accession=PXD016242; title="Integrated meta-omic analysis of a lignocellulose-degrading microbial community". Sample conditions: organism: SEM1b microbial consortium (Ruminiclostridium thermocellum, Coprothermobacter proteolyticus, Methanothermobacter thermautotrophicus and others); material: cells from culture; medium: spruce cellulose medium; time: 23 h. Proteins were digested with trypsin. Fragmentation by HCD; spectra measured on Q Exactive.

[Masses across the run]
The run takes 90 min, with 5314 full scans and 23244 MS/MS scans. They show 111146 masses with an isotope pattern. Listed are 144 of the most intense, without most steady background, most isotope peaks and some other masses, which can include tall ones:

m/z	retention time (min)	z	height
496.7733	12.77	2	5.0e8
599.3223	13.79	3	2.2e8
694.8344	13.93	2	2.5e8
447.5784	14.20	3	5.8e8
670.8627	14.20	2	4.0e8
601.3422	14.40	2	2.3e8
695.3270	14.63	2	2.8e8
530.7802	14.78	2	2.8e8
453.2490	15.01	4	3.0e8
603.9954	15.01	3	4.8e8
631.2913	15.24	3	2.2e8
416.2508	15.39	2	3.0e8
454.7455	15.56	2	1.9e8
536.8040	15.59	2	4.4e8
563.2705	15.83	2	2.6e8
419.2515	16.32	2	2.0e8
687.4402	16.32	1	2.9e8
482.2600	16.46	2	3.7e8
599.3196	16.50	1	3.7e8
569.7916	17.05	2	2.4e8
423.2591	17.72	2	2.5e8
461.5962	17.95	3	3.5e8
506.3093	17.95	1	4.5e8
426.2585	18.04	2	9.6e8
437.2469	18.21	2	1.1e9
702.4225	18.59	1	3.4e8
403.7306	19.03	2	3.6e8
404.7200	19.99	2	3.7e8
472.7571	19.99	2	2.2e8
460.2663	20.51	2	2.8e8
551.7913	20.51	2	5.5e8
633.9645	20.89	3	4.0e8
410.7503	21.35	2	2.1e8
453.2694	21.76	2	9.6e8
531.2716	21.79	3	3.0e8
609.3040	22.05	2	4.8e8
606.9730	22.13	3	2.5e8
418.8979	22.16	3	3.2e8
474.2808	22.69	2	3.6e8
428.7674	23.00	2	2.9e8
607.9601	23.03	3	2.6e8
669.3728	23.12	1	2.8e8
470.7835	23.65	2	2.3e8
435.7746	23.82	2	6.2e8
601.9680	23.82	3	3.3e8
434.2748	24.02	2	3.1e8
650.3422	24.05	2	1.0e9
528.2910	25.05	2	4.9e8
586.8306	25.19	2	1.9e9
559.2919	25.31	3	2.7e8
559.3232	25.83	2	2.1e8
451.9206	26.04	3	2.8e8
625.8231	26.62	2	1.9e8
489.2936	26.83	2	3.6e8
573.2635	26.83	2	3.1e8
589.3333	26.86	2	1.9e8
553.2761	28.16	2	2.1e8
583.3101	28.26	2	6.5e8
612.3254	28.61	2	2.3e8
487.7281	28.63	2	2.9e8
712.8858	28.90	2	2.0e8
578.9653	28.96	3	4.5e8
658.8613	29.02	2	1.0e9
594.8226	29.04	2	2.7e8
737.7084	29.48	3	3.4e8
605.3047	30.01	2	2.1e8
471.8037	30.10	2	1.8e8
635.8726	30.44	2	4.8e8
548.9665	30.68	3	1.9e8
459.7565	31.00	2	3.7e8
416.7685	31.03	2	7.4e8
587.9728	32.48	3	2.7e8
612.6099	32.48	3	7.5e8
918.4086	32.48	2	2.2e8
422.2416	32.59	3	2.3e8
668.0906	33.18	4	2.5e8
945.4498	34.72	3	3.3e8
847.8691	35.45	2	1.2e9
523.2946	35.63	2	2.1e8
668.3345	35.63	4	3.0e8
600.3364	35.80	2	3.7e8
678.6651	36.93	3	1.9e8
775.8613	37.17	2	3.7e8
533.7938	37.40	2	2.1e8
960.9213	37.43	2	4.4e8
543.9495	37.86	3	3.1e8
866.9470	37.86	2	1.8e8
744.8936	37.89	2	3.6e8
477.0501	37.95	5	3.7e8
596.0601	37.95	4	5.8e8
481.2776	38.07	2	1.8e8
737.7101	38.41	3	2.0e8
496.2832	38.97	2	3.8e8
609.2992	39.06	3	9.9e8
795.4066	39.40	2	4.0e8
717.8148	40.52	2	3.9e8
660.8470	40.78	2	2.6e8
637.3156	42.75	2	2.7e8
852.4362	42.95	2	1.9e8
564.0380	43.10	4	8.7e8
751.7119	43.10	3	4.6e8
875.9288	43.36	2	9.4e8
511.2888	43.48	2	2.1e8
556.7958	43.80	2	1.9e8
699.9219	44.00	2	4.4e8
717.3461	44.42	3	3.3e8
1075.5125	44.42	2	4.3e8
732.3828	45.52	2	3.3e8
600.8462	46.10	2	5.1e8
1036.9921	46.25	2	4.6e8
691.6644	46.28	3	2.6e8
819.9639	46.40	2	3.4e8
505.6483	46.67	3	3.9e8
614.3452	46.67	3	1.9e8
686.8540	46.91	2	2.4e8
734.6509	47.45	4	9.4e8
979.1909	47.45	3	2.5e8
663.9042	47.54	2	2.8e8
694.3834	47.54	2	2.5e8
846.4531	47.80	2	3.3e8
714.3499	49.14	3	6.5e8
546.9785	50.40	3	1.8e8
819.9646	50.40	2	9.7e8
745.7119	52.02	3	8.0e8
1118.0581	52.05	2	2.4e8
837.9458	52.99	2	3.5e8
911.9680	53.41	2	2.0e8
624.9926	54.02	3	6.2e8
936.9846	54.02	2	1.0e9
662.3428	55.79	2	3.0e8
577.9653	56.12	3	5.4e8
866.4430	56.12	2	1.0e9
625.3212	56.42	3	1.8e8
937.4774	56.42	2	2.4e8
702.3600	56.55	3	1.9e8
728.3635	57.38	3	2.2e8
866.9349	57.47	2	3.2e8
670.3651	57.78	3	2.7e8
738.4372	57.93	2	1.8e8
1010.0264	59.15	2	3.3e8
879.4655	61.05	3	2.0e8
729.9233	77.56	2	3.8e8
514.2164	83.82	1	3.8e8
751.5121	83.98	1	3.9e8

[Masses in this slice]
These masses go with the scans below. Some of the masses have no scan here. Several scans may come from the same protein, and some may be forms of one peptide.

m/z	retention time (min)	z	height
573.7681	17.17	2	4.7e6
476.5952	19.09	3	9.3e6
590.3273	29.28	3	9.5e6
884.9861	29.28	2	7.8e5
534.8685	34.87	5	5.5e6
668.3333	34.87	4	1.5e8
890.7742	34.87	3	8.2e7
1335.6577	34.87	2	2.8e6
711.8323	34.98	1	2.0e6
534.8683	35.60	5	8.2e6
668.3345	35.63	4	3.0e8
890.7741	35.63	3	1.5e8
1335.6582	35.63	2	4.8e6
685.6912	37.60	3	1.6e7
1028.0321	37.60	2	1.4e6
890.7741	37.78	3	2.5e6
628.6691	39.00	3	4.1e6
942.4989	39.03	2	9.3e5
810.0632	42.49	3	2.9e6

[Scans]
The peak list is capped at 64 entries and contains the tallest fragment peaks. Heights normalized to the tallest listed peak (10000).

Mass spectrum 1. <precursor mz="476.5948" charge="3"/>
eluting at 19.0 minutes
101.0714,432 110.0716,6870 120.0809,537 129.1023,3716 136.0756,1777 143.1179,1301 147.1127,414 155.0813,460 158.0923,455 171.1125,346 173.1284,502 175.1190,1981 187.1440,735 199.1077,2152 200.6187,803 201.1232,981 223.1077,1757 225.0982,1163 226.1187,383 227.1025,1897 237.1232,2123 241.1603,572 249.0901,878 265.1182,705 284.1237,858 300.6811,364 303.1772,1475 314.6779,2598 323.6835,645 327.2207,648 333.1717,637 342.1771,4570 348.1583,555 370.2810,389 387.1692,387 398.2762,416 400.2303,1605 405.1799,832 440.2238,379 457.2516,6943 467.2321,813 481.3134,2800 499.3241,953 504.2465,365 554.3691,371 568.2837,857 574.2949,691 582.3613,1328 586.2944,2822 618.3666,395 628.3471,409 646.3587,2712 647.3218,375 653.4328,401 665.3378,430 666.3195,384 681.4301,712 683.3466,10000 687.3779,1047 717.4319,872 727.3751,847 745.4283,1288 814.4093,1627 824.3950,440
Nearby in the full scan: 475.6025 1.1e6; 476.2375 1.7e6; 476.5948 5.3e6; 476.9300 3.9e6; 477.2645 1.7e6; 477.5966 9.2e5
Best match: KIGVTM[Oxidation]VPEGPAGR
Confidence in the match: 99%
Fragment matches:
y7: 683.3466
y5: 457.2516
y7++: 342.1771
y6: 586.2944
b5-H2O: 481.3134
b6: 646.3587
b6-H2O++: 314.6779
internal PE-CO: 199.1077
y1: 175.1190
internal PE: 227.1025
y4: 400.2303
y3: 303.1772
b6-CH4SO: 582.3613
internal IG-CO: 143.1179
b7: 745.4283
internal VT: 201.1232
b5: 499.3241
internal TM[Oxidation]: 249.0901
a7: 717.4319
internal PEG: 284.1237
y6-H2O: 568.2837
internal GVTM[Oxidation]: 405.1799
y4++: 200.6187
b7-CH4SO: 681.4301
b6++: 323.6835
y7-H2O++: 333.1717
b5-H2O++: 241.1603
internal VTM[Oxidation]: 348.1583
internal VT-CO: 173.1284
internal GP: 155.0813
y1-NH3: 158.0923
y7-H2O: 665.3378
b4: 398.2762
b6-H2O: 628.3471
a6: 618.3666
a4: 370.2810
y7-NH3: 666.3195
internal GPA: 226.1187
y5-NH3: 440.2238
internal IG: 171.1125

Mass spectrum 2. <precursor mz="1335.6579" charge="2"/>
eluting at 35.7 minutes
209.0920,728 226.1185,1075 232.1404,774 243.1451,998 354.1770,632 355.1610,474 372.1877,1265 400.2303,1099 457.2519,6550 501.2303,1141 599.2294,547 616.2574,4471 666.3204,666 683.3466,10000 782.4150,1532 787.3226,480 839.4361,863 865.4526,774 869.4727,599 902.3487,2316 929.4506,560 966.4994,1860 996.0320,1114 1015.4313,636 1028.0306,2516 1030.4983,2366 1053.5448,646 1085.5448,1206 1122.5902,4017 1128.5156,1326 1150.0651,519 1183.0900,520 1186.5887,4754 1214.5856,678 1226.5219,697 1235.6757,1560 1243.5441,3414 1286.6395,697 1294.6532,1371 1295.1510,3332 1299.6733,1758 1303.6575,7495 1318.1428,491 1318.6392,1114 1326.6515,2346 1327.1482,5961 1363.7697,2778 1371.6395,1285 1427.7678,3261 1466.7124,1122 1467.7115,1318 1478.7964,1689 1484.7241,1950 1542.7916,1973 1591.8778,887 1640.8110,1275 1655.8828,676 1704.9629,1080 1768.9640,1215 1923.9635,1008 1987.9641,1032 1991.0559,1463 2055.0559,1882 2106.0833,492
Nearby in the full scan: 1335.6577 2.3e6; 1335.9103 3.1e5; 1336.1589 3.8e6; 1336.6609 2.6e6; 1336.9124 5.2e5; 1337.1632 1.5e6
Relative to scan 1, this peptide measures about 1242.54 Da heavier. Recurring here: that scan's y4, y5 and y7. Moved by the same mass: scan 1's b4 to 1640.8110 (b15 here), b7 to 1987.9641 (b18 here).
Best match: NKEEN[Deamidated]GNDLIDKIGVTM[Oxidation]VPEGPAGR
Confidence in the match: 99%
Fragment matches:
y7: 683.3466
p-CH4SO++: 1303.6575
y5: 457.2519
p-NH3++: 1327.1482
y12: 1186.5887
b5: 616.2574
y12-CH4SO: 1122.5902
b11: 1243.5441
y14: 1427.7678
y14-CH4SO: 1363.7697
y20++: 1028.0306
y10: 1030.4983
p-H2O++: 1326.6515
b8: 902.3487
y15: 1542.7916
b13: 1484.7241
y20: 2055.0559
y10-CH4SO: 966.4994
y13: 1299.6733
y15-CH4SO: 1478.7964
y13-CH4SO: 1235.6757
y8: 782.4150
y20-CH4SO: 1991.0559
b10: 1128.5156
b13-H2O isotope: 1467.7115
b12: 1371.6395
b15: 1640.8110
b3: 372.1877
y17: 1768.9640
y21++: 1085.5448
b4: 501.2303
b13-H2O: 1466.7124
y20-CH4SO++: 996.0320
y4: 400.2303
y17-CH4SO: 1704.9629
b2-NH3: 226.1185
b18: 1987.9641
b18-CH4SO: 1923.9635
b2: 243.1451
y16-CH4SO: 1591.8778
y9-CH4SO: 865.4526
y2: 232.1404
b11-NH3: 1226.5219
y23++: 1214.5856
y16: 1655.8828
y7-NH3: 666.3204
y21-CH4SO++: 1053.5448
b9: 1015.4313
b3-H2O: 354.1770
y9: 929.4506
b5-NH3: 599.2294
y22++: 1150.0651
y21-CH4SO: 2106.0833
b7: 787.3226
b3-NH3: 355.1610

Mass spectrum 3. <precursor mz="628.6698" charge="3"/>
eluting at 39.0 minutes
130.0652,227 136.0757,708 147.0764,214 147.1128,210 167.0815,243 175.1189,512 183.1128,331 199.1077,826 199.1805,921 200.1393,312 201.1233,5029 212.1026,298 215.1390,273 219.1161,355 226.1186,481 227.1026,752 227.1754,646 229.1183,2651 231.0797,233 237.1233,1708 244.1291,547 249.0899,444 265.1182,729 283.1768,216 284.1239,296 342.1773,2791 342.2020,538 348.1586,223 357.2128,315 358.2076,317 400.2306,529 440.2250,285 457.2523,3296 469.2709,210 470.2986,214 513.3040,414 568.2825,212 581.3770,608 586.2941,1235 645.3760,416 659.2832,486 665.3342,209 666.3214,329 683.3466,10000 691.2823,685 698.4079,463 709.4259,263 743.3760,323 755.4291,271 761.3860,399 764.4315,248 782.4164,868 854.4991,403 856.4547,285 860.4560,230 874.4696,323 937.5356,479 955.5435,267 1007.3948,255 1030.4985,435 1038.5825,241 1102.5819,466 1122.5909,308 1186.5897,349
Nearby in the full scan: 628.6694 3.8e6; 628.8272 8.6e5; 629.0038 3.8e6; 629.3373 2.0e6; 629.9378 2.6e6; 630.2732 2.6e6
Relative to scan 1, the neutral mass is about 456.22 Da heavier. The peaks in common include scan 1's y1, y4, y5, y6, y7 and y7++. Moved by the same mass: that scan's b4 to 854.4991 (b8 here), b5 to 955.5435 (b9 here), b6 to 1102.5819 (b10 here).
Best match: DLIDKIGVTM[Oxidation]VPEGPAGR
Confidence in the match: 99%
Fragment matches:
y7: 683.3466
a2: 201.1233
y5: 457.2523
y7++: 342.1773
b2: 229.1183
y6: 586.2941
internal LI-CO: 199.1805
y8: 782.4164
internal PE-CO: 199.1077
internal PE: 227.1026
internal LI: 227.1754
internal DK: 244.1291
b3: 342.2020
y4: 400.2306
y1: 175.1189
internal GPA: 226.1186
b9-H2O: 937.5356
b10: 1102.5819
b6: 698.4079
internal TM[Oxidation]: 249.0899
y10: 1030.4985
b8: 854.4991
y12: 1186.5897
y7-NH3: 666.3214
internal IDK: 357.2128
y12-CH4SO: 1122.5909
internal PEG: 284.1239
y5-NH3: 440.2250
b7: 755.4291
b9: 955.5435
b10-CH4SO: 1038.5825
internal TM[Oxidation]-H2O: 231.0797
internal VTM[Oxidation]: 348.1586
internal LIDK: 470.2986
y6-H2O: 568.2825
b9-H2O++: 469.2709
y7-H2O: 665.3342

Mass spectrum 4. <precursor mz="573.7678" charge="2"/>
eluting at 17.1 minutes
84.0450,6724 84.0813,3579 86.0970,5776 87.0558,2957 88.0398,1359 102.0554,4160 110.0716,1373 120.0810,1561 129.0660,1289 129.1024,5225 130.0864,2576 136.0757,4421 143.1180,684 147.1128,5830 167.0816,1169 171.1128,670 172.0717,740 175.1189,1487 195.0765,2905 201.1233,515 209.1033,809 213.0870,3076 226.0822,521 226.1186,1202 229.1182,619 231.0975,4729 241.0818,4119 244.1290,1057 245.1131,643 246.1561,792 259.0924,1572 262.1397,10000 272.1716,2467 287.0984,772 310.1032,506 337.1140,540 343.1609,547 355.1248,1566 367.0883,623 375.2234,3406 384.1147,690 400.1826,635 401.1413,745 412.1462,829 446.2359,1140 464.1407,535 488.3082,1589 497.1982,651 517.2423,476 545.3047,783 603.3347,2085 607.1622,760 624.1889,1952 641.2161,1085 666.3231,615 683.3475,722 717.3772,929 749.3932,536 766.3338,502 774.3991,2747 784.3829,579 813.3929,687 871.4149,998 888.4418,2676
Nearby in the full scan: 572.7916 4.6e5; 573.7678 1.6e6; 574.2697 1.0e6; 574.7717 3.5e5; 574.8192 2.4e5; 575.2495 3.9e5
Best match: EENGNDLIDK
Confidence in the match: 99%
Fragment matches:
y2: 262.1397
immonium E-H2O: 84.0450
y1: 147.1128
immonium L/I: 86.0970
y1-H2O: 129.1024
a2: 231.0975
a1: 102.0554
b2-H2O: 241.0818
immonium K-NH3: 84.0813
y3: 375.2234
immonium N: 87.0558
y7: 774.3991
y8: 888.4418
y1-NH3: 130.0864
y5: 603.3347
y4: 488.3082
b2: 259.0924
b3-H2O: 355.1248
immonium D: 88.0398
b6-H2O: 641.2161
y2-H2O: 244.1290
y8-NH3: 871.4149
y6: 717.3772
b4-H2O: 412.1462
internal GND: 287.0984
internal NGND: 401.1413
internal NG: 172.0717
y2-NH3: 245.1131
internal GNDL: 400.1826
internal DL: 229.1182
internal NDL: 343.1609
internal DL-CO: 201.1233

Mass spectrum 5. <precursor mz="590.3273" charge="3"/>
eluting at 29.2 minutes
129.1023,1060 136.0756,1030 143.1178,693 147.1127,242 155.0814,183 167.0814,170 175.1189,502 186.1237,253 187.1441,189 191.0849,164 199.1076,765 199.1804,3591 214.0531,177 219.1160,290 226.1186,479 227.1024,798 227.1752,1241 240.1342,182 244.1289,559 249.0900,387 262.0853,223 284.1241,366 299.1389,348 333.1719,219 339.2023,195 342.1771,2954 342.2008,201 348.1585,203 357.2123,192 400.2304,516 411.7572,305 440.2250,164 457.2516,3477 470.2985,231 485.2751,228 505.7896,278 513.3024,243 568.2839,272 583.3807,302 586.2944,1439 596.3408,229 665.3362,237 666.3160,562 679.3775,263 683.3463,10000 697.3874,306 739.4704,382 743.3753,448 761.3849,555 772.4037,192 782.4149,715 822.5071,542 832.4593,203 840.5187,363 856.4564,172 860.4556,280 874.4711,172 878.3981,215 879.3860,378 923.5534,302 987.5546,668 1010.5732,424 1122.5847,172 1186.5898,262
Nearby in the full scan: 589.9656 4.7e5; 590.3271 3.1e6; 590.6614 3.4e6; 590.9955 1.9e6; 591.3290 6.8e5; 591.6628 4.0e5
Relative to scan 3, the neutral mass is about 115.03 Da lighter. The peaks in common include scan 3's y1, y4, y5, y6, y7, y7++, y8 and y12. Moved by the same mass: that scan's b3 to 227.1752 (b2 here), b6 to 583.3807 (b5 here), b8 to 739.4704 (b7 here), b9 to 840.5187 (b8 here), b10 to 987.5546 (b9 here).
Best match: LIDKIGVTM[Oxidation]VPEGPAGR
Confidence in the match: 99%
Fragment matches:
y7: 683.3463
a2: 199.1804
y5: 457.2516
y7++: 342.1771
y6: 586.2944
b2: 227.1752
internal PE: 227.1024
internal PE-CO: 199.1076
y8: 782.4149
b9: 987.5546
y7-NH3: 666.3160
internal DK: 244.1289
b8-H2O: 822.5071
y4: 400.2304
y1: 175.1189
internal GPA: 226.1186
internal TM[Oxidation]: 249.0900
b7: 739.4704
internal PEG: 284.1241
b8: 840.5187
b8-H2O++: 411.7572
b5: 583.3807
b9-CH4SO: 923.5534
y6-H2O: 568.2839
y12: 1186.5898
y7-H2O: 665.3362
b4: 470.2985
b9-H2O++: 485.2751
y7-H2O++: 333.1719
internal VTM[Oxidation]: 348.1585
b3: 342.2008
internal IDK: 357.2123
internal GP: 155.0814
y12-CH4SO: 1122.5847
y5-NH3: 440.2250

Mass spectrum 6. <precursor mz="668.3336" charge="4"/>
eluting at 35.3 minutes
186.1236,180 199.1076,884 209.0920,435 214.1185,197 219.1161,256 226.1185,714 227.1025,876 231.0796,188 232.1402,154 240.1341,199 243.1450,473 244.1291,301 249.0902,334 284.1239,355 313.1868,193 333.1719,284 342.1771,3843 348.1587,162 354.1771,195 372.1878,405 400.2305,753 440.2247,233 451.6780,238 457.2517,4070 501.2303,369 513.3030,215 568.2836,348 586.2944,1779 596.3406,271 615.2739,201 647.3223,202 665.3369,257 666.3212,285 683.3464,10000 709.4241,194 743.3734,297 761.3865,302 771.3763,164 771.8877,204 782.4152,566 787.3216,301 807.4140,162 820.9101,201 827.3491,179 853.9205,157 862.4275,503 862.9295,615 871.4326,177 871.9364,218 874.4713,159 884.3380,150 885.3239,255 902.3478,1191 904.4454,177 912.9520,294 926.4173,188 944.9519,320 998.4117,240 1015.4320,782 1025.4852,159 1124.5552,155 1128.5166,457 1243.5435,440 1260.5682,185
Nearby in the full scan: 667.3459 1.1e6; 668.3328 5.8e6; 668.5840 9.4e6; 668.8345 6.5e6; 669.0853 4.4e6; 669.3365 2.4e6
The same neutral mass as scan 2, in a different charge state and at about the same time. A modification may sit on another residue here, which would move the fragments between the two sites. The peaks in common include that scan's b9, b10, b11, y2, y4, y5, y7 and y8.
Best match: NKEENGN[Deamidated]DLIDKIGVTM[Oxidation]VPEGPAGR
Confidence in the match: 70%
Other contenders: NKEEN[Deamidated]GNDLIDKIGVTM[Oxidation]VPEGPAGR (confidence 25%)
Fragment matches for the first candidate:
y7: 683.3464
y5: 457.2517
y7++: 342.1771
y6: 586.2944
b8: 902.3478
internal PE-CO: 199.1076
internal PE: 227.1025
b9: 1015.4320
y4: 400.2305
b2-NH3: 226.1185
b16-H2O++ isotope: 862.9295
y8: 782.4152
b16-H2O++: 862.4275
b2: 243.1450
b10: 1128.5166
b11: 1243.5435
internal PE-H2O: 209.0920
b3: 372.1878
b4: 501.2303
internal PEG: 284.1239
y6-H2O: 568.2836
internal TM[Oxidation]: 249.0902
b17++: 944.9519
internal DK: 244.1291
b7: 787.3216
y7-NH3: 666.3212
y7-H2O++: 333.1719
y7-H2O: 665.3369
b8-NH3: 885.3239
b9-NH3: 998.4117
b8++: 451.6780
y5-NH3: 440.2247
b16++ isotope: 871.9364
b15++: 820.9101
b5: 615.2739
b3-H2O: 354.1771
internal TM[Oxidation]-H2O: 231.0796
b16++: 871.4326
b14++: 771.3763
internal VTM[Oxidation]: 348.1587
y2: 232.1402
b8-H2O: 884.3380

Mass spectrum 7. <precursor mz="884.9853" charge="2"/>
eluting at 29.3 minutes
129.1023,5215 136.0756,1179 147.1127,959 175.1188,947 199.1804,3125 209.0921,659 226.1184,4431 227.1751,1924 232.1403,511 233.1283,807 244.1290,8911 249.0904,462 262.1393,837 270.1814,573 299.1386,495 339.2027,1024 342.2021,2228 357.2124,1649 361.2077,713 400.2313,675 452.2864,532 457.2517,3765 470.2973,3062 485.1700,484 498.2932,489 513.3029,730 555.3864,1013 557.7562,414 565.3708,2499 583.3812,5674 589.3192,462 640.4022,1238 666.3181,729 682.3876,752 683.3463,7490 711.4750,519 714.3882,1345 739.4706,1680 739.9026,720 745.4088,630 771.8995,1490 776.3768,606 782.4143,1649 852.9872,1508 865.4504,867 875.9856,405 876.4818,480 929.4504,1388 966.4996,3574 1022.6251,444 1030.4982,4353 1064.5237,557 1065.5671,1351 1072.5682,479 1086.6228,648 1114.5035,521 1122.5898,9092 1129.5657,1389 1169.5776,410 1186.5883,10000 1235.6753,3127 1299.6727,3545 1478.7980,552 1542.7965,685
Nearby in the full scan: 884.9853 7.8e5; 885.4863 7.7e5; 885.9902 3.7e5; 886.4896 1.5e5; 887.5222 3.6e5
The same neutral mass as scan 5, in a different charge state and at about the same time. Shared peaks include that scan's b5, b7, y1, y4, y5, y7, y8 and y12.
Best match: LIDKIGVTM[Oxidation]VPEGPAGR
Confidence in the match: 99%
Fragment matches:
y12: 1186.5883
y12-CH4SO: 1122.5898
internal DK: 244.1290
y7: 683.3463
b5: 583.3812
internal GPA: 226.1184
y10: 1030.4982
y5: 457.2517
y10-CH4SO: 966.4996
y13: 1299.6727
y13-CH4SO: 1235.6753
a2: 199.1804
b4: 470.2973
b5-H2O: 565.3708
b3: 342.2021
b2: 227.1751
b7: 739.4706
internal IDK: 357.2124
y8: 782.4143
p-CH4SO++: 852.9872
y15++: 771.8995
y11: 1129.5657
y9: 929.4504
y11-CH4SO: 1065.5671
y14++: 714.3882
b6: 640.4022
a5: 555.3864
y1: 175.1188
y9-CH4SO: 865.4504
y14-CH4SO++: 682.3876
y7-NH3: 666.3181
y15-CH4SO++: 739.9026
y15: 1542.7965
y4: 400.2313
b10: 1086.6228
internal IGV: 270.1814
y15-CH4SO: 1478.7980
b4-H2O: 452.2864
a7: 711.4750
y2: 232.1403
p-H2O++ isotope: 876.4818
internal TM[Oxidation]: 249.0904
b10-CH4SO: 1022.6251
p-H2O++: 875.9856

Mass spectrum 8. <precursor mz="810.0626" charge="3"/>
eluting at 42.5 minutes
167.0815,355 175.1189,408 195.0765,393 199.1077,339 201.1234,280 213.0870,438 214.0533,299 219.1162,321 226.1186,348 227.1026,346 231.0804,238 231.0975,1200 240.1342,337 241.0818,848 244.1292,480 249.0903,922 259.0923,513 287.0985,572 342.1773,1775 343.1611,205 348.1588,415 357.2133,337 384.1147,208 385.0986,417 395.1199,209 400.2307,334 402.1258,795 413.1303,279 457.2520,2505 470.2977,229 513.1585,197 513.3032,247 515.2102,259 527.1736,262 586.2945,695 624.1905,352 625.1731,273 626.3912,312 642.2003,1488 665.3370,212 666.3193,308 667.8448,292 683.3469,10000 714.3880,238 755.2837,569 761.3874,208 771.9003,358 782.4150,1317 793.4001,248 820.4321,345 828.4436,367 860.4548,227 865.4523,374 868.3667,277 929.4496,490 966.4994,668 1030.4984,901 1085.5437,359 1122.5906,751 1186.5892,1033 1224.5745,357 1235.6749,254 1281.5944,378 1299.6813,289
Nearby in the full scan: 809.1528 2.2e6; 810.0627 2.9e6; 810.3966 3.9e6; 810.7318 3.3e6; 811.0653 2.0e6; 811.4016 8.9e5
Compared with scan 2, the neutral mass is about 242.14 Da lighter. Recurring here: scan 2's y5, y7, y8, y9, y10, y12, y13 and y21++. Moved by the same mass: that scan's b4 to 259.0923 (b2 here).
Best match: EEN[Deamidated]GNDLIDKIGVTM[Oxidation]VPEGPAGR
Confidence in the match: 90%
Other contenders: EENGN[Deamidated]DLIDKIGVTM[Oxidation]VPEGPAGR (confidence 5%)
Fragment matches for the first candidate:
y7: 683.3469
y5: 457.2520
y7++: 342.1773
b6-H2O: 642.2003
y8: 782.4150
a2: 231.0975
y12: 1186.5892
internal TM[Oxidation]: 249.0903
y10: 1030.4984
b2-H2O: 241.0818
internal N[Deamidated]GND: 402.1258
y12-CH4SO: 1122.5906
y6: 586.2945
y10-CH4SO: 966.4994
internal N[Deamidated]GN: 287.0985
b7-H2O: 755.2837
b2: 259.0923
y9: 929.4496
internal DK: 244.1292
internal VTM[Oxidation]: 348.1588
y1: 175.1189
b12-H2O: 1281.5944
y9-CH4SO: 865.4523
y16++: 828.4436
y21++: 1085.5437
y15++: 771.9003
b11-H2O: 1224.5745
internal GPA: 226.1186
internal PE: 227.1026
internal PE-CO: 199.1077
internal IDK: 357.2133
y4: 400.2307
y7-NH3: 666.3193
y13: 1299.6813
internal VT: 201.1234
b4-H2O: 413.1303
b8-H2O: 868.3667
b5-H2O: 527.1736
y13-CH4SO: 1235.6749
y14++: 714.3880
internal TM[Oxidation]-H2O: 231.0804
internal LIDK: 470.2977
y7-H2O: 665.3370
internal NDL: 343.1611

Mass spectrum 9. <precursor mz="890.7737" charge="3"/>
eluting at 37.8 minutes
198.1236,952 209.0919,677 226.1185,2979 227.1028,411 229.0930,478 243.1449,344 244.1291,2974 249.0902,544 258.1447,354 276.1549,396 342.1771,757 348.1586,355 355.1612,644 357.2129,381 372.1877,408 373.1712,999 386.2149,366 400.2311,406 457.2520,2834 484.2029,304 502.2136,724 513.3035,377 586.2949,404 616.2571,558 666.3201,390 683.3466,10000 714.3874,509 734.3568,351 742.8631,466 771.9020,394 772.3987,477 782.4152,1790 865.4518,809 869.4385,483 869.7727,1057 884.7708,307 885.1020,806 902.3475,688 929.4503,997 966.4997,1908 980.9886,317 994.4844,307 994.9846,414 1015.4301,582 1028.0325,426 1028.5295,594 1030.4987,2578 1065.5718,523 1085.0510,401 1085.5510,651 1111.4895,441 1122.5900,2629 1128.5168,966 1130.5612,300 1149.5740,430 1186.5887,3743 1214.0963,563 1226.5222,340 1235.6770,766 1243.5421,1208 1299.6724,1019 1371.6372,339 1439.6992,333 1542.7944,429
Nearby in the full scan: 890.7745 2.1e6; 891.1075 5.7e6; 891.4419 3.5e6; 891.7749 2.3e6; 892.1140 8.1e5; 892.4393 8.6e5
The same neutral mass as scan 2, in a different charge state, but 2 min later. A modification may sit on another residue here, which would move the fragments between the two sites. Shared peaks include that scan's y7, y8, y9, y10, y12, y13, y15 and y20++.
Best match: N[Deamidated]KEENGNDLIDKIGVTM[Oxidation]VPEGPAGR
Confidence in the match: 99%
Fragment matches:
y7: 683.3466
y12: 1186.5887
b2-H2O: 226.1185
b2: 244.1291
y5: 457.2520
y12-CH4SO: 1122.5900
y10: 1030.4987
y10-CH4SO: 966.4997
y8: 782.4152
b11: 1243.5421
p-CH4SO+++ isotope: 869.7727
y13: 1299.6724
b3: 373.1712
y9: 929.4503
b10: 1128.5168
y9-CH4SO: 865.4518
p-NH3+++: 885.1020
y13-CH4SO: 1235.6770
y7++: 342.1771
b4: 502.2136
b8: 902.3475
y21++ isotope: 1085.5510
b3-H2O: 355.1612
y20++ isotope: 1028.5295
b9: 1015.4301
y23++: 1214.0963
b5: 616.2571
internal TM[Oxidation]: 249.0902
y11-CH4SO: 1065.5718
y14++: 714.3874
p-CH4SO+++: 869.4385
y15++ isotope: 772.3987
b13++: 742.8631
b10-NH3: 1111.4895
y22++: 1149.5740
y15: 1542.7944
y20++: 1028.0325
b18++ isotope: 994.9846
b2-NH3: 227.1028
y4: 400.2311
y6: 586.2949
y21++: 1085.0510
y15++: 771.9020
y7-NH3: 666.3201
internal IDK: 357.2129
internal VTM[Oxidation]: 348.1586
internal KE: 258.1447
b13-NH3++: 734.3568
b11-NH3: 1226.5222
b12: 1371.6372
b18++: 994.4844
p-H2O+++: 884.7708
b4-H2O: 484.2029

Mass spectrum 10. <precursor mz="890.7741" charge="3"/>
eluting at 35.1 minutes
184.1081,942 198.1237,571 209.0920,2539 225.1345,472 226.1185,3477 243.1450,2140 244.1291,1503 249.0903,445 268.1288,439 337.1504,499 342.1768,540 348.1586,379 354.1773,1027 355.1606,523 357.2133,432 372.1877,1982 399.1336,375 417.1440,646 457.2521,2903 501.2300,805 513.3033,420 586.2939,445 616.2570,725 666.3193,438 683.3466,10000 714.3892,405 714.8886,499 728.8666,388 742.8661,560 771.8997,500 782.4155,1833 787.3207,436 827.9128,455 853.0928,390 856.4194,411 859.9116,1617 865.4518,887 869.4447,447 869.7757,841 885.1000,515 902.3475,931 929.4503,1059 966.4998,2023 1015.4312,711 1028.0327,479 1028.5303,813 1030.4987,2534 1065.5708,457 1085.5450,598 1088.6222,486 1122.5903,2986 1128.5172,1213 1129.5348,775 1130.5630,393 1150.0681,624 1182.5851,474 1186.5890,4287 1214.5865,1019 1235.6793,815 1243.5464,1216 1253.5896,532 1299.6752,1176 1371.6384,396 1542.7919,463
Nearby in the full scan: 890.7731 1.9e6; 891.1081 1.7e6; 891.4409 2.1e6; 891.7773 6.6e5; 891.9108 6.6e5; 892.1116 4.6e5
The same neutral mass as scan 2, in a different charge state. Shared peaks include that scan's y10, y12, y13, y15, y20++, y21++, y22++ and y23++.
Best match: NKEEN[Deamidated]GNDLIDKIGVTM[Oxidation]VPEGPAGR
Confidence in the match: 98%
Fragment matches:
y7: 683.3466
y12: 1186.5890
b2-NH3: 226.1185
y12-CH4SO: 1122.5903
y5: 457.2521
y10: 1030.4987
b2: 243.1450
y10-CH4SO: 966.4998
b3: 372.1877
y8: 782.4155
internal DK: 244.1291
b11: 1243.5464
b10: 1128.5172
y13: 1299.6752
y9: 929.4503
b3-H2O: 354.1773
y23++: 1214.5865
b8: 902.3475
y9-CH4SO: 865.4518
p-CH4SO+++ isotope: 869.7757
y13-CH4SO: 1235.6793
y20++ isotope: 1028.5303
b4: 501.2300
b5: 616.2570
b9: 1015.4312
y22++: 1150.0681
y21++: 1085.5450
b13++: 742.8661
y7++: 342.1768
b3-NH3: 355.1606
p-NH3+++: 885.1000
y15++: 771.8997
y14++ isotope: 714.8886
y20++: 1028.0327
y23-CH4SO++: 1182.5851
b2-H2O: 225.1345
y15: 1542.7919
y11-CH4SO: 1065.5708
p-CH4SO+++: 869.4447
internal TM[Oxidation]: 249.0903
y6: 586.2939
y7-NH3: 666.3193
b7: 787.3207
internal IDK: 357.2133
y14++: 714.3892
b12: 1371.6384
internal VTM[Oxidation]: 348.1586

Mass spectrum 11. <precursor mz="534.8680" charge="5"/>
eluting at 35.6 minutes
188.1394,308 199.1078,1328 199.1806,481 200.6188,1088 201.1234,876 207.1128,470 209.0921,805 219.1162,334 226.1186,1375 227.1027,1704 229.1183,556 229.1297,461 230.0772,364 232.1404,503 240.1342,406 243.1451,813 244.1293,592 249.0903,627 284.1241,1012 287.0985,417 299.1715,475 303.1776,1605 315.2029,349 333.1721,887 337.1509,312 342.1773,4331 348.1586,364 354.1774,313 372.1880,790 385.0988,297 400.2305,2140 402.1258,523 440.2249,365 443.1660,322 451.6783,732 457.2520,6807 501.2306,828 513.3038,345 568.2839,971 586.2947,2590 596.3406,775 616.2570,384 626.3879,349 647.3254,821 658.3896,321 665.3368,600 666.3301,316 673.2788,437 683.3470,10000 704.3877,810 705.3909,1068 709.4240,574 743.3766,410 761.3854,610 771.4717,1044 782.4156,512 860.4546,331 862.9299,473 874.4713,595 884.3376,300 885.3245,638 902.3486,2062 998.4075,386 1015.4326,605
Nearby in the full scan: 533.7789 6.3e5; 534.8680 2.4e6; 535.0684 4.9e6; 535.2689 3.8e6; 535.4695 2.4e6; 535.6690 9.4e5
Same neutral mass as scan 2, at another charge and at about the same time. Recurring here: that scan's b5, b8, b9, y2, y4, y5, y7 and y8.
Best match: NKEEN[Deamidated]GNDLIDKIGVTM[Oxidation]VPEGPAGR
Confidence in the match: 98%
Fragment matches:
y7: 683.3470
y5: 457.2520
y7++: 342.1773
y6: 586.2947
y4: 400.2305
b8: 902.3486
internal PE: 227.1027
y3: 303.1776
b2-NH3: 226.1186
internal PE-CO: 199.1078
y4++: 200.6188
internal PEG: 284.1241
y6-H2O: 568.2839
y7-H2O++: 333.1721
internal VT: 201.1234
b4: 501.2306
b2: 243.1451
internal PE-H2O: 209.0921
b3: 372.1880
b8++: 451.6783
b8-NH3: 885.3245
internal TM[Oxidation]: 249.0903
b9: 1015.4326
y7-H2O: 665.3368
internal DK: 244.1293
internal DL: 229.1183
internal N[Deamidated]GND: 402.1258
y8: 782.4156
y2: 232.1404
y5++: 229.1297
b6: 673.2788
internal N[Deamidated]GN: 287.0985
b9-NH3: 998.4075
b5: 616.2570
y5-NH3: 440.2249
internal ND: 230.0772
internal VTM[Oxidation]: 348.1586
b8-NH3++: 443.1660
b3-H2O: 354.1774
b8-H2O: 884.3376

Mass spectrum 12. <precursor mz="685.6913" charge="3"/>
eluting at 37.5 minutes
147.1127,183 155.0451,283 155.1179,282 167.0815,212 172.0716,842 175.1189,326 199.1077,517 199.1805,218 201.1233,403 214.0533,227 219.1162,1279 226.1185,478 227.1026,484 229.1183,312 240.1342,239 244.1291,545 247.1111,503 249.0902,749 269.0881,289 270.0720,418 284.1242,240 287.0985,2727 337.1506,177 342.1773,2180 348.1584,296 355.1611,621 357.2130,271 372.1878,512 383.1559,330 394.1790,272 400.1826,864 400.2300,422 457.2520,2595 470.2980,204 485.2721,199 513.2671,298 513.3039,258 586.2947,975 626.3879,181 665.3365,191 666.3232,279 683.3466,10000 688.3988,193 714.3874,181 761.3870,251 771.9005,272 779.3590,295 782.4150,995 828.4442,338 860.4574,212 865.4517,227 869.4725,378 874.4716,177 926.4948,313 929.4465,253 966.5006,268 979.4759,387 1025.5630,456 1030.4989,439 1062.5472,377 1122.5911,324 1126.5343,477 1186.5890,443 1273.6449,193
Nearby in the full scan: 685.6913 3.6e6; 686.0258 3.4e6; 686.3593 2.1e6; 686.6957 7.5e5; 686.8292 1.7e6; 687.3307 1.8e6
Relative to scan 3, the neutral mass is about 171.06 Da heavier. Shared peaks include scan 3's y4, y5, y6, y7, y7++, y8, y10 and y12. Shifted by that mass: that scan's b2 to 400.1826 (b4 here), b3 to 513.2671 (b5 here), b6 to 869.4725 (b8 here), b7 to 926.4948 (b9 here), b8 to 1025.5630 (b10 here).
Best match: GNDLIDKIGVTM[Oxidation]VPEGPAGR
Confidence in the match: 99%
Fragment matches:
y7: 683.3466
b3: 287.0985
y5: 457.2520
y7++: 342.1773
internal M[Oxidation]V-CO: 219.1162
y8: 782.4150
y6: 586.2947
b4: 400.1826
b2: 172.0716
internal TM[Oxidation]: 249.0902
internal EGPA: 355.1611
internal DK: 244.1291
internal PE-CO: 199.1077
a4: 372.1878
internal M[Oxidation]V: 247.1111
internal PE: 227.1026
internal GPA: 226.1185
b10: 1025.5630
y12: 1186.5890
y10: 1030.4989
y4: 400.2300
b3-NH3: 270.0720
internal VT: 201.1233
b8: 869.4725
y16++: 828.4442
b4-NH3: 383.1559
y1: 175.1189
y12-CH4SO: 1122.5911
b9: 926.4948
internal DL: 229.1183
b5: 513.2671
internal VTM[Oxidation]: 348.1584
b3-H2O: 269.0881
b2-NH3: 155.0451
y7-NH3: 666.3232
y15++: 771.9005
internal IDK: 357.2130
y10-CH4SO: 966.5006
y9: 929.4465
internal PEG: 284.1242
y9-CH4SO: 865.4517
internal LIDK: 470.2980
a5: 485.2721
b12: 1273.6449
y7-H2O: 665.3365
y14++: 714.3874

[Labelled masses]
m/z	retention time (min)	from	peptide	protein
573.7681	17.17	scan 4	EENGNDLIDK	Extracellular solute-binding protein family 1 (A3DE73)
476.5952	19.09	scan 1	KIGVTM[Oxidation]VPEGPAGR	Extracellular solute-binding protein family 1 (A3DE73)
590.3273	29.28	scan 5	LIDKIGVTM[Oxidation]VPEGPAGR	Extracellular solute-binding protein family 1 (A3DE73)
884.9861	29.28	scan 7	LIDKIGVTM[Oxidation]VPEGPAGR	Extracellular solute-binding protein family 1 (A3DE73)
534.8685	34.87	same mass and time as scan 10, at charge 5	NKEEN[Deamidated]GNDLIDKIGVTM[Oxidation]VPEGPAGR	Extracellular solute-binding protein family 1 (A3DE73)
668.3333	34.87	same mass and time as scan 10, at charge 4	NKEEN[Deamidated]GNDLIDKIGVTM[Oxidation]VPEGPAGR	Extracellular solute-binding protein family 1 (A3DE73)
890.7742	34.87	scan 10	NKEEN[Deamidated]GNDLIDKIGVTM[Oxidation]VPEGPAGR	Extracellular solute-binding protein family 1 (A3DE73)
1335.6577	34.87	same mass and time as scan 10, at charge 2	NKEEN[Deamidated]GNDLIDKIGVTM[Oxidation]VPEGPAGR	Extracellular solute-binding protein family 1 (A3DE73)
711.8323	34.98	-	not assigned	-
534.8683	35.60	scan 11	NKEEN[Deamidated]GNDLIDKIGVTM[Oxidation]VPEGPAGR	Extracellular solute-binding protein family 1 (A3DE73)
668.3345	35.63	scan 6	NKEENGN[Deamidated]DLIDKIGVTM[Oxidation]VPEGPAGR (site uncertain)	Extracellular solute-binding protein family 1 (A3DE73)
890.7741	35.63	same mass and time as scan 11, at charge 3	NKEEN[Deamidated]GNDLIDKIGVTM[Oxidation]VPEGPAGR	Extracellular solute-binding protein family 1 (A3DE73)
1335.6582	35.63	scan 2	NKEEN[Deamidated]GNDLIDKIGVTM[Oxidation]VPEGPAGR	Extracellular solute-binding protein family 1 (A3DE73)
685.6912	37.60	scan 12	GNDLIDKIGVTM[Oxidation]VPEGPAGR	Extracellular solute-binding protein family 1 (A3DE73)
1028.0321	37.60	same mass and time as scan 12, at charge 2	GNDLIDKIGVTM[Oxidation]VPEGPAGR	Extracellular solute-binding protein family 1 (A3DE73)
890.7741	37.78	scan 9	N[Deamidated]KEENGNDLIDKIGVTM[Oxidation]VPEGPAGR	Extracellular solute-binding protein family 1 (A3DE73)
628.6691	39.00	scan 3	DLIDKIGVTM[Oxidation]VPEGPAGR	Extracellular solute-binding protein family 1 (A3DE73)
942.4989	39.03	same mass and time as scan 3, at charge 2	DLIDKIGVTM[Oxidation]VPEGPAGR	Extracellular solute-binding protein family 1 (A3DE73)
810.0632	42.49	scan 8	EEN[Deamidated]GNDLIDKIGVTM[Oxidation]VPEGPAGR (site uncertain)	Extracellular solute-binding protein family 1 (A3DE73)

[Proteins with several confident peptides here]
- Scans 1, 2, 3, 4, 5, 6, 7, 8, 9, 10, 11 and 12: 7 peptides of Extracellular solute-binding protein family 1 (Cthe_1020, A3DE73, Acetivibrio thermocellus). These scans cover residues 304-328 of its 459 residues.